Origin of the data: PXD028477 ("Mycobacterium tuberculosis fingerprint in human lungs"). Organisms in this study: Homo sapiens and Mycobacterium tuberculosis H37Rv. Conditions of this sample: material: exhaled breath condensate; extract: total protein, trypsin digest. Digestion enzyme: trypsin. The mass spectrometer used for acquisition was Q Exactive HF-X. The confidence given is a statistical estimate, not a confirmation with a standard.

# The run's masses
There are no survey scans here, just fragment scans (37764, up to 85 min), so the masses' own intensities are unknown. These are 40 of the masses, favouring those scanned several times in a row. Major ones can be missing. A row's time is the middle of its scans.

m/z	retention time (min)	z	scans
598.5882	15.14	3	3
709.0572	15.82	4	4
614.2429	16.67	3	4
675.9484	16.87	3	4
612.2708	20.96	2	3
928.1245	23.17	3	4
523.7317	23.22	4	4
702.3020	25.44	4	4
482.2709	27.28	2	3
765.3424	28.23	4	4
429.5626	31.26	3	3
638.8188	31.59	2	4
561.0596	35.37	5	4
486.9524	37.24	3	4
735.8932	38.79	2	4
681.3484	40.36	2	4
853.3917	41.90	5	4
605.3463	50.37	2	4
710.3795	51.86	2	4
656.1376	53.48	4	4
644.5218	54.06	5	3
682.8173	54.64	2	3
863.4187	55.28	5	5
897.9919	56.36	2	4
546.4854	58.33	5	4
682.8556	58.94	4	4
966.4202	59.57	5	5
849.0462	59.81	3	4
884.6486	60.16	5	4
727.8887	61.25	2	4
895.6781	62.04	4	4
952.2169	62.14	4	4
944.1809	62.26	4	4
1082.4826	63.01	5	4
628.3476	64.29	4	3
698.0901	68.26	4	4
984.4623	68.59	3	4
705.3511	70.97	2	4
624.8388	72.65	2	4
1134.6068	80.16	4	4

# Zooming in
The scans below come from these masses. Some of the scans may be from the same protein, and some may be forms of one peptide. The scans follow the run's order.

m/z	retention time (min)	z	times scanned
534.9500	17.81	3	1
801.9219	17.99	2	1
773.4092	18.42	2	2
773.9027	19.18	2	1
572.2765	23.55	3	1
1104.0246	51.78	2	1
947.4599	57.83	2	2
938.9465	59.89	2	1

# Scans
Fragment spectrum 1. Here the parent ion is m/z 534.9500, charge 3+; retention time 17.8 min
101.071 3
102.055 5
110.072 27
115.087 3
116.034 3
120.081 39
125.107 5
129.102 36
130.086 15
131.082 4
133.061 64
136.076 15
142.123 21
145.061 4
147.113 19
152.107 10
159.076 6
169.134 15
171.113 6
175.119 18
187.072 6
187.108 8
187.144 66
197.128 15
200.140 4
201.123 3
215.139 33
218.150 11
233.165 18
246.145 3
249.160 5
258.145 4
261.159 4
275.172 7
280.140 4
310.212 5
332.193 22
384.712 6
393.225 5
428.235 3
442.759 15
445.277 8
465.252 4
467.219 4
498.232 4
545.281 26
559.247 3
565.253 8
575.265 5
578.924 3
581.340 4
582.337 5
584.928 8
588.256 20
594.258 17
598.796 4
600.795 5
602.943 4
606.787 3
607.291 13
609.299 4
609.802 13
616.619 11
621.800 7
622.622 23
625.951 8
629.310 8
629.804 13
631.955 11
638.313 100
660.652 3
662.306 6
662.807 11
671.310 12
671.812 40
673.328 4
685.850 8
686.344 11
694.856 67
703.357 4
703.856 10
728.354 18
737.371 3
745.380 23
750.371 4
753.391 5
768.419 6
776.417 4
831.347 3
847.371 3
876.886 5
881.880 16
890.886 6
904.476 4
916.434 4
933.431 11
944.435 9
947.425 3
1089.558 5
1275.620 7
Suggested sequence: LTIGEGQQH(cam)HLGGAK
Match confidence: highly likely, 90%
What each peak is:
m/z 101.071: immonium Q
m/z 102.055: immonium E
m/z 110.072: immonium H
m/z 129.102: y1-18
m/z 130.086: y1-17
m/z 147.113: y1
m/z 159.076: int. GE-28
m/z 171.113: int. IG
m/z 187.072: int. GE
m/z 187.144: a2
m/z 197.128: b2-18
m/z 200.140: y2-18
m/z 201.123: y2-17
m/z 215.139: b2
m/z 218.150: y2
m/z 258.145: y3-17
m/z 275.172: y3
m/z 310.212: b3-18
m/z 332.193: y4
m/z 445.277: y5
m/z 545.281: y10^2
m/z 582.337: y6
m/z 600.795: y11-18^2
m/z 609.802: y11^2
m/z 629.310: y12-18^2
m/z 629.804: y12-17^2
m/z 638.313: y12^2
m/z 685.850: y13-18^2
m/z 686.344: y13-17^2
m/z 694.856: y13^2
m/z 745.380: y14^2
m/z 776.417: y7
m/z 904.476: y8
m/z 1089.558: y10
m/z 1275.620: y12

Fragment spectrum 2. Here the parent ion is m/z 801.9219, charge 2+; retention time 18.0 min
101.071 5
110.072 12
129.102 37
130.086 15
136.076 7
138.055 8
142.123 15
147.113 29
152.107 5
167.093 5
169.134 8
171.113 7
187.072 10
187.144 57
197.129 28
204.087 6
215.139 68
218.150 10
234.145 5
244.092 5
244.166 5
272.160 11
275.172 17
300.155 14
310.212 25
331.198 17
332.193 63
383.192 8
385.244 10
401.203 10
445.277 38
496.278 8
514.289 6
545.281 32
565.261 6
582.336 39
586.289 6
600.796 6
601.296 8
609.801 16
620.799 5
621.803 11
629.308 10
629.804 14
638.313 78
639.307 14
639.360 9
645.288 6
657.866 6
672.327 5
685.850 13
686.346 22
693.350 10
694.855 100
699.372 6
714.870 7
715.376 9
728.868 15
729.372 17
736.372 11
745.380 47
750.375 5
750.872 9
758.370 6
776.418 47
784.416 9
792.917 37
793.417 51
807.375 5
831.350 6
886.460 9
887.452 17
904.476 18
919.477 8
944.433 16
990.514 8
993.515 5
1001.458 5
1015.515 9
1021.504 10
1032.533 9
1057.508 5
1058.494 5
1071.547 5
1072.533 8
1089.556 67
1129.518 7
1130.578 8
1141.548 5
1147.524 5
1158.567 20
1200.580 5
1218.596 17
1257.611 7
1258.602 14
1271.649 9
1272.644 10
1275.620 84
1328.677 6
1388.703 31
The same neutral mass as scan 1, in a different charge state and at about the same time. Shared peaks include scan 1's y8, y10, y10^2, y11^2, y12, y12^2, y13^2 and y14^2.
Suggested sequence: LTIGEGQQH(cam)HLGGAK
Match confidence: more likely than not, 70%
Alternative assignments: anything else, less likely, 30%
What each peak is:
m/z 101.071: immonium Q
m/z 110.072: immonium H
m/z 129.102: y1-18
m/z 130.086: y1-17
m/z 147.113: y1
m/z 171.113: int. IG
m/z 187.072: int. GE
m/z 187.144: a2
m/z 197.129: b2-18
m/z 215.139: b2
m/z 218.150: y2
m/z 244.092: int. GEG
m/z 272.160: int. TIG
m/z 275.172: y3
m/z 300.155: int. IGE
m/z 310.212: b3-18
m/z 332.193: y4
m/z 385.244: b4
m/z 401.203: int. TIGE
m/z 445.277: y5
m/z 496.278: b5-18
m/z 514.289: b5
m/z 545.281: y10^2
m/z 582.336: y6
m/z 600.796: y11-18^2
m/z 601.296: y11-18^2 isotope
m/z 609.801: y11^2
m/z 629.308: y12-18^2
m/z 629.804: y12-17^2
m/z 638.313: y12^2
m/z 685.850: y13-18^2
m/z 686.346: y13-17^2
m/z 693.350: b13^2
m/z 694.855: y13^2
m/z 699.372: b7
m/z 728.868: b14^2
m/z 729.372: b14^2 isotope
m/z 736.372: y14-18^2
m/z 745.380: y14^2
m/z 776.418: y7
m/z 792.917: p-18^2
m/z 793.417: p-18^2 isotope
m/z 887.452: y8-17
m/z 904.476: y8
m/z 993.515: a9
m/z 1015.515: y9-17
m/z 1021.504: b9
m/z 1032.533: y9
m/z 1072.533: y10-17
m/z 1089.556: y10
m/z 1130.578: a10
m/z 1141.548: b10-17
m/z 1158.567: b10
m/z 1200.580: y11-18
m/z 1218.596: y11
m/z 1257.611: y12-18
m/z 1258.602: y12-17
m/z 1271.649: b11
m/z 1272.644: b11 isotope
m/z 1275.620: y12
m/z 1328.677: b12
m/z 1388.703: y13

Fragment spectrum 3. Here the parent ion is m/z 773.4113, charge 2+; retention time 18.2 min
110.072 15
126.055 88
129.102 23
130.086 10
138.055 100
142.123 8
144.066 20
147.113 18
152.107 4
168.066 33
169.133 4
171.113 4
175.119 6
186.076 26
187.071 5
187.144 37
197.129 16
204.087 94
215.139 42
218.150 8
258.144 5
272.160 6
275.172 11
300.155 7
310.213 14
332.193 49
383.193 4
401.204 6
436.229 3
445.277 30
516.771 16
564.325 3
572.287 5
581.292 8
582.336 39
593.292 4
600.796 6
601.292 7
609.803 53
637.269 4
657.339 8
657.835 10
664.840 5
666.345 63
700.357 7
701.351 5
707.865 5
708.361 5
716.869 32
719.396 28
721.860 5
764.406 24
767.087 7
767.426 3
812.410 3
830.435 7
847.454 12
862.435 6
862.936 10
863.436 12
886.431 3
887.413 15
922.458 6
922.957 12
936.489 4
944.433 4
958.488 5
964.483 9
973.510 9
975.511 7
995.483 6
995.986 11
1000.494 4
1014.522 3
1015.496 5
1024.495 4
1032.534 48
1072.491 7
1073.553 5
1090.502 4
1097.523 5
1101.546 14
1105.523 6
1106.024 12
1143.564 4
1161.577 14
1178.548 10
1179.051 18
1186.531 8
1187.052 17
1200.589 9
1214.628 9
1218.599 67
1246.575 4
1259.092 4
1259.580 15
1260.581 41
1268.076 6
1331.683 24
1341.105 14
Against scan 1, this peptide measures about 57.02 Da lighter. Shared peaks include scan 1's b2, y1, y2, y3, y4, y5 and y6. Shifted by that mass, divided by the ion's charge: that scan's y7 to 719.396, y8 to 847.454, y10 to 1032.534, y10^2 to 516.771, y11^2 to 581.292.
Suggested sequence: LTIGEGQQHHLGGAK
Match confidence: almost certain, 99%
What each peak is:
m/z 110.072: immonium H
m/z 129.102: y1-18
m/z 130.086: y1-17
m/z 147.113: y1
m/z 171.113: int. IG
m/z 187.071: int. GE
m/z 187.144: a2
m/z 197.129: b2-18
m/z 215.139: b2
m/z 218.150: y2
m/z 258.144: y3-17
m/z 272.160: int. TIG
m/z 275.172: y3
m/z 300.155: int. IGE
m/z 310.213: b3-18
m/z 332.193: y4
m/z 401.204: int. TIGE
m/z 445.277: y5
m/z 516.771: y10^2
m/z 572.287: y11-18^2
m/z 581.292: y11^2
m/z 582.336: y6
m/z 600.796: y12-18^2
m/z 601.292: y12-17^2
m/z 609.803: y12^2
m/z 657.339: y13-18^2
m/z 657.835: y13-17^2
m/z 664.840: b13^2
m/z 666.345: y13^2
m/z 700.357: b14^2
m/z 707.865: y14-18^2
m/z 708.361: y14-17^2
m/z 716.869: y14^2
m/z 719.396: y7
m/z 764.406: p-18^2
m/z 830.435: y8-17
m/z 847.454: y8
m/z 936.489: a9
m/z 958.488: y9-17
m/z 964.483: b9
m/z 975.511: y9
m/z 1032.534: y10
m/z 1073.553: a10
m/z 1101.546: b10
m/z 1143.564: y11-18
m/z 1161.577: y11
m/z 1200.589: y12-18
m/z 1214.628: b11
m/z 1218.599: y12
m/z 1331.683: y13

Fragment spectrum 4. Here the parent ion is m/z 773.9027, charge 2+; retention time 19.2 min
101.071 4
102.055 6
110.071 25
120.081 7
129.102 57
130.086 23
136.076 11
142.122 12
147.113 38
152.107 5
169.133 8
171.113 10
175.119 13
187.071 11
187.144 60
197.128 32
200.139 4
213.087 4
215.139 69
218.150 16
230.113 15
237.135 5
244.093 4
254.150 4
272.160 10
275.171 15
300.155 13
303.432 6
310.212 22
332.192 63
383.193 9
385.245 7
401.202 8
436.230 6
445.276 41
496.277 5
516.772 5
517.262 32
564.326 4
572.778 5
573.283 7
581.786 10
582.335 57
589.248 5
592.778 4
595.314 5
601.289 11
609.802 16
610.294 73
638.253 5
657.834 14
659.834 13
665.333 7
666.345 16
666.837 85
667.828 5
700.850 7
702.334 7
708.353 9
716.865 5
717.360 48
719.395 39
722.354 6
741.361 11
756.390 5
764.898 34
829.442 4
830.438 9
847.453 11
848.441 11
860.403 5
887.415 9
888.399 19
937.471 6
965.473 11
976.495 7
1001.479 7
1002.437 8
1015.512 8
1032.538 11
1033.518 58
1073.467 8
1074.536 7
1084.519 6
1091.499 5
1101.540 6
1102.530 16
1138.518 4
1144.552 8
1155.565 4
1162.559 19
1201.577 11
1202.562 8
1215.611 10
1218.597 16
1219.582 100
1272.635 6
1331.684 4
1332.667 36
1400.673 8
Against scan 3, the neutral mass is about 0.98 Da heavier. Shared peaks include that scan's y1, y2, y3, y4, y5, y6, y7 and y8. Shifted by that mass, divided by the ion's charge: that scan's b9 to 965.473, b10 to 1102.530, b11 to 1215.611, b13^2 to 665.333, b14^2 to 700.850.
Suggested sequence: LTIGEGQ(deam)QHHLGGAK
Match confidence: highly likely, 85%
Alternative assignments: LTIGEGQQ(deam)HHLGGAK, less likely, 15%
The fragments leave the site open.
What each peak is under the best match:
m/z 101.071: immonium Q
m/z 102.055: immonium E
m/z 110.071: immonium H
m/z 129.102: y1-18
m/z 130.086: y1-17
m/z 147.113: y1
m/z 171.113: int. IG
m/z 187.071: int. GE
m/z 187.144: a2
m/z 197.128: b2-18
m/z 200.139: y2-18
m/z 215.139: b2
m/z 218.150: y2
m/z 244.093: int. GEG
m/z 254.150: int. TIG-18
m/z 272.160: int. TIG
m/z 275.171: y3
m/z 300.155: int. IGE
m/z 310.212: b3-18
m/z 332.192: y4
m/z 385.245: b4
m/z 401.202: int. TIGE
m/z 445.276: y5
m/z 496.277: b5-18
m/z 517.262: y10^2
m/z 572.778: y11-18^2
m/z 581.786: y11^2
m/z 582.335: y6
m/z 601.289: y12-18^2
m/z 610.294: y12^2
m/z 657.834: y13-18^2
m/z 665.333: b13^2
m/z 666.837: y13^2
m/z 700.850: b14^2
m/z 708.353: y14-18^2
m/z 717.360: y14^2
m/z 719.395: y7
m/z 764.898: p-18^2
m/z 847.453: y8
m/z 937.471: a9
m/z 965.473: b9
m/z 976.495: y9
m/z 1033.518: y10
m/z 1074.536: a10
m/z 1084.519: b10-18
m/z 1102.530: b10
m/z 1144.552: y11-18
m/z 1162.559: y11
m/z 1201.577: y12-18
m/z 1202.562: y12-17
m/z 1215.611: b11
m/z 1219.582: y12
m/z 1272.635: b12
m/z 1332.667: y13

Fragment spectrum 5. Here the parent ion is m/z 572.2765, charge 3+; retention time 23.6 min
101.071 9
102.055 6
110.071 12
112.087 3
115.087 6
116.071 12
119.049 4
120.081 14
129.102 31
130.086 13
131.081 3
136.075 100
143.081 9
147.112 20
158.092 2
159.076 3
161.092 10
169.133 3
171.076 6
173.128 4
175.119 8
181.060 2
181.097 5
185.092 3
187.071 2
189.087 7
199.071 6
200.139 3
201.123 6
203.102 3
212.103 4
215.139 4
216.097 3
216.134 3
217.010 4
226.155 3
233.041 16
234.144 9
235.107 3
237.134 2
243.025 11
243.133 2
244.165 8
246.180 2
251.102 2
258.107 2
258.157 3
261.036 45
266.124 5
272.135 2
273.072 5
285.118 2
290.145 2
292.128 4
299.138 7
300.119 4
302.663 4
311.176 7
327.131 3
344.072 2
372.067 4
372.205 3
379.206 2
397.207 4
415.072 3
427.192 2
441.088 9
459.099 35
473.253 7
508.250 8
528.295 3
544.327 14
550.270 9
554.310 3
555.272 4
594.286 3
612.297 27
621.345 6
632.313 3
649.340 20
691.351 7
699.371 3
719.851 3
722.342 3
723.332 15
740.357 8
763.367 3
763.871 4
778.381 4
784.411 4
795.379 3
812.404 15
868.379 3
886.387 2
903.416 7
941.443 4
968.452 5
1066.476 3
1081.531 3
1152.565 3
Suggested sequence: AGHLNGVYYQGGTYSK
Match confidence: almost certain, 99%
What each peak is:
m/z 101.071: a2
m/z 110.071: immonium H
m/z 129.102: y1-18
m/z 130.086: y1-17
m/z 136.075: immonium Y
m/z 147.112: y1
m/z 216.097: int. GGT
m/z 216.134: y2-18
m/z 234.144: y2
m/z 266.124: b3
m/z 379.206: b4
m/z 397.207: y3
m/z 550.270: b6
m/z 555.272: y5
m/z 594.286: y6-18
m/z 612.297: y6
m/z 621.345: a7
m/z 632.313: b7-17
m/z 649.340: b7
m/z 722.342: y7-18
m/z 723.332: y7-17
m/z 740.357: y7
m/z 784.411: a8
m/z 795.379: b8-17
m/z 812.404: b8
m/z 886.387: y8-17
m/z 903.416: y8
m/z 1066.476: y9

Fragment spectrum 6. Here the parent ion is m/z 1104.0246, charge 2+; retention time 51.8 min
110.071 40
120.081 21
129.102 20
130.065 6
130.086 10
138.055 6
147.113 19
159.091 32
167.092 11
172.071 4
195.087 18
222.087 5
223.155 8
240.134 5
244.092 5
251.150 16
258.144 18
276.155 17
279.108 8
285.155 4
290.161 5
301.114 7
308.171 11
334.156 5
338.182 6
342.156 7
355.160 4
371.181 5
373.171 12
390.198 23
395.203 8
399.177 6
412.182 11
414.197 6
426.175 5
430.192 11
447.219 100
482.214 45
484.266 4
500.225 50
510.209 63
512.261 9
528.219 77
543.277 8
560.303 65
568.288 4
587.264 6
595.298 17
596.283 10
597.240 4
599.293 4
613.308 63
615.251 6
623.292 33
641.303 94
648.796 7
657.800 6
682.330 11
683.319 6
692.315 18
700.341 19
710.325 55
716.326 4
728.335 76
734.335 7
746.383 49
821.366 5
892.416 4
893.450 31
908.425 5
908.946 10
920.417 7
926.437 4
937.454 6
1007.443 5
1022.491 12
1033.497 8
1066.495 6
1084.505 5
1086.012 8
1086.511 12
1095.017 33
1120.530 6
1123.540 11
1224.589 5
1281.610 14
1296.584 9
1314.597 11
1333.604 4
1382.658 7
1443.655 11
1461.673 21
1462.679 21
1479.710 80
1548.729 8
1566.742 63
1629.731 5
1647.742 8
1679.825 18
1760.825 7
Suggested sequence: EGFGHLSPTGTTEFWLGNEK
Match confidence: almost certain, 99%
What each peak is:
m/z 110.071: immonium H
m/z 120.081: immonium F
m/z 129.102: y1-18
m/z 130.086: y1-17
m/z 147.113: y1
m/z 159.091: immonium W
m/z 167.092: int. GH-28
m/z 172.071: int. GN
m/z 195.087: int. GH
m/z 223.155: int. HL-28
m/z 244.092: int. NE
m/z 251.150: int. HL
m/z 258.144: y2-18
m/z 276.155: y2
m/z 285.155: int. LGN
m/z 301.114: int. GNE
m/z 308.171: int. GHL
m/z 334.156: int. FW
m/z 338.182: int. HLS
m/z 342.156: int. FGH
m/z 373.171: y3-17
m/z 390.198: y3
m/z 395.203: int. GHLS
m/z 399.177: int. GFGH
m/z 414.197: int. LGNE
m/z 430.192: y4-17
m/z 447.219: y4
m/z 500.225: a5
m/z 510.209: b5-18
m/z 528.219: b5
m/z 543.277: y5-17
m/z 560.303: y5
m/z 587.264: int. PTGTTE
m/z 613.308: a6
m/z 623.292: b6-18
m/z 641.303: b6
m/z 648.796: b13-18^2
m/z 657.800: b13^2
m/z 683.319: y12-17^2
m/z 700.341: a7
m/z 710.325: b7-18
m/z 728.335: b7
m/z 746.383: y6
m/z 893.450: y7
m/z 908.425: b9-18
m/z 908.946: y16^2
m/z 926.437: b9
m/z 937.454: y17^2
m/z 1022.491: y8
m/z 1066.495: b11-18
m/z 1084.505: b11
m/z 1095.017: p-18^2
m/z 1123.540: y9
m/z 1224.589: y10
m/z 1281.610: y11
m/z 1296.584: b13-18
m/z 1314.597: b13
m/z 1382.658: y12
m/z 1443.655: b14-18
m/z 1461.673: b14
m/z 1462.679: y13-17
m/z 1479.710: y13
m/z 1548.729: y14-18
m/z 1566.742: y14
m/z 1629.731: b15-18
m/z 1647.742: b15
m/z 1679.825: y15
m/z 1760.825: b16

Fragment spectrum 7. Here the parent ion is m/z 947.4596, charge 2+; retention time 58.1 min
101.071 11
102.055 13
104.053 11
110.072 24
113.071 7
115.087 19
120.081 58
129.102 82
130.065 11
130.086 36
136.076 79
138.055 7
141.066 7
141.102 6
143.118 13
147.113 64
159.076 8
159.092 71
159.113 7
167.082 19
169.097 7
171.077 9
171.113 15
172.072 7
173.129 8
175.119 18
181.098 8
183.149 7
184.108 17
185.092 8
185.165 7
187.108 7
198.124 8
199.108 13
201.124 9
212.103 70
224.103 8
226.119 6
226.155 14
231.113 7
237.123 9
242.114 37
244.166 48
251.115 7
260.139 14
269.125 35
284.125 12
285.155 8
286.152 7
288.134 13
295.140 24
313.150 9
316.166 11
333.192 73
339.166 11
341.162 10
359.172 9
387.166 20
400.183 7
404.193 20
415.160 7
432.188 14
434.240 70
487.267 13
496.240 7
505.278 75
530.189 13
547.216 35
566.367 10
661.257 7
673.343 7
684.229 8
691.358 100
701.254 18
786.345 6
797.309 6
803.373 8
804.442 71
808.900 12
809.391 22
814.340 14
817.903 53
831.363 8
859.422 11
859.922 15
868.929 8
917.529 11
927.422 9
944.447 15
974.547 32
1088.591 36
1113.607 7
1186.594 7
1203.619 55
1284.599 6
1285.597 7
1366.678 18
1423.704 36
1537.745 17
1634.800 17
Suggested sequence: ASTPNGYDNGIIWATWK
Match confidence: almost certain, 99%
What each peak is:
m/z 129.102: y1-18
m/z 130.086: y1-17
m/z 136.076: immonium Y
m/z 141.066: b2-18
m/z 143.118: int. GI-28
m/z 147.113: y1
m/z 159.076: b2
m/z 159.092: immonium W
m/z 171.113: int. GI
m/z 172.072: int. NG
m/z 181.098: int. TP-18
m/z 184.108: int. PN-28
m/z 199.108: int. TP
m/z 212.103: int. PN
m/z 242.114: b3-18
m/z 260.139: int. TW-28
m/z 269.125: int. PNG
m/z 285.155: int. NGI
m/z 288.134: int. TW
m/z 295.140: int. TPN-18
m/z 313.150: int. TPN
m/z 316.166: y2-17
m/z 333.192: y2
m/z 339.166: b4-18
m/z 341.162: int. WAT-18
m/z 359.172: int. WAT
m/z 400.183: int. STPN
m/z 432.188: int. PNGY
m/z 434.240: y3
m/z 487.267: y4-18
m/z 505.278: y4
m/z 547.216: int. PNGYD
m/z 661.257: int. PNGYDN
m/z 673.343: y5-18
m/z 691.358: y5
m/z 804.442: y6
m/z 808.900: y14-18^2
m/z 809.391: y14-17^2
m/z 817.903: y14^2
m/z 859.422: y15-18^2
m/z 859.922: y15-17^2
m/z 917.529: y7
m/z 974.547: y8
m/z 1088.591: y9
m/z 1186.594: y10-17
m/z 1203.619: y10
m/z 1366.678: y11
m/z 1423.704: y12
m/z 1537.745: y13
m/z 1634.800: y14

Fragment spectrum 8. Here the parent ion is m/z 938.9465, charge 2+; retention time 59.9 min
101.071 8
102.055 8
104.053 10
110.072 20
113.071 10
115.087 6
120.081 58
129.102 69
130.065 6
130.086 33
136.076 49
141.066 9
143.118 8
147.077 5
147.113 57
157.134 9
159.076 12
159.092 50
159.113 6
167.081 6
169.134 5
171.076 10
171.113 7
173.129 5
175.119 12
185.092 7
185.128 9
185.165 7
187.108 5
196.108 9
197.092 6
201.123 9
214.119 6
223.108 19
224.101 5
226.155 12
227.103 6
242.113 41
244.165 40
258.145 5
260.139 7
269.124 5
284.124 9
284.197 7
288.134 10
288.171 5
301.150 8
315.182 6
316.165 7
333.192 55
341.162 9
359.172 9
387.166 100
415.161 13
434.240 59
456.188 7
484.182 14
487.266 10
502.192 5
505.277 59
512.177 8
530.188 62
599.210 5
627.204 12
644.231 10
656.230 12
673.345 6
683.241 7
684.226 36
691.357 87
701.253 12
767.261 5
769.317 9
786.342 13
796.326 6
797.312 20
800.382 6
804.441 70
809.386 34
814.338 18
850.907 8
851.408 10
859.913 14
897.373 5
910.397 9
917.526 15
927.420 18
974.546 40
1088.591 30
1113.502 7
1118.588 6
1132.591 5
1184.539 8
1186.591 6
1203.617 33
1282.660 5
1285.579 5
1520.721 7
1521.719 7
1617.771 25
Compared with scan 7, the neutral mass is about 17.03 Da lighter. The peaks in common include scan 7's y3, y4, y5, y6, y7, y8, y9 and y10. Moved by the same mass, divided by the ion's charge: scan 7's y13 to 1520.721, y14 to 1617.771, y14^2 to 809.386.
Suggested sequence: ASTPN(-nh3)GYDNGIIWATWK
Match confidence: more likely than not, 70%
Alternative assignments: anything else, less likely, 30%
What each peak is:
m/z 129.102: y1-18
m/z 130.086: y1-17
m/z 136.076: immonium Y
m/z 141.066: b2-18
m/z 143.118: int. GI-28
m/z 147.113: y1
m/z 159.076: b2
m/z 159.092: immonium W
m/z 171.113: int. GI
m/z 242.113: b3-18
m/z 260.139: int. TW-28
m/z 284.197: int. GII
m/z 288.134: int. TW
m/z 315.182: y2-18
m/z 316.165: y2-17
m/z 333.192: y2
m/z 341.162: int. WAT-18
m/z 359.172: int. WAT
m/z 415.161: int. PN(-nh3)GY
m/z 434.240: y3
m/z 487.266: y4-18
m/z 505.277: y4
m/z 530.188: int. PN(-nh3)GYD
m/z 644.231: int. PN(-nh3)GYDN
m/z 673.345: y5-18
m/z 691.357: y5
m/z 800.382: y14-18^2
m/z 804.441: y6
m/z 809.386: y14^2
m/z 850.907: y15-18^2
m/z 851.408: y15-17^2
m/z 859.913: y15^2
m/z 917.526: y7
m/z 974.546: y8
m/z 1088.591: y9
m/z 1186.591: y10-17
m/z 1203.617: y10
m/z 1520.721: y13
m/z 1521.719: y13 isotope
m/z 1617.771: y14

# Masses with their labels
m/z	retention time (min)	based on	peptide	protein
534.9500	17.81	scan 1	LTIGEGQQH(cam)HLGGAK	FGG
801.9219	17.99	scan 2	LTIGEGQQH(cam)HLGGAK (uncertain)	FGG, if the peptide is right
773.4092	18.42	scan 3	LTIGEGQQHHLGGAK	FGG
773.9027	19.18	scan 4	LTIGEGQ(deam)QHHLGGAK (site uncertain)	FGG
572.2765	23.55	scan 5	AGHLNGVYYQGGTYSK	FGG
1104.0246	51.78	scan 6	EGFGHLSPTGTTEFWLGNEK	FGG
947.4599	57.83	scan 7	ASTPNGYDNGIIWATWK	FGG
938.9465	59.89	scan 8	ASTPN(-nh3)GYDNGIIWATWK (uncertain)	FGG, if the peptide is right

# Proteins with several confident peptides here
- Scans 1, 3, 4, 5, 6 and 7: 4 peptides of Fibrinogen gamma chain (FGG, P02679). These scans cover residues 239-258, 367-399 and 418-432 of its 453 residues. Scans 2 and 8 may belong here too.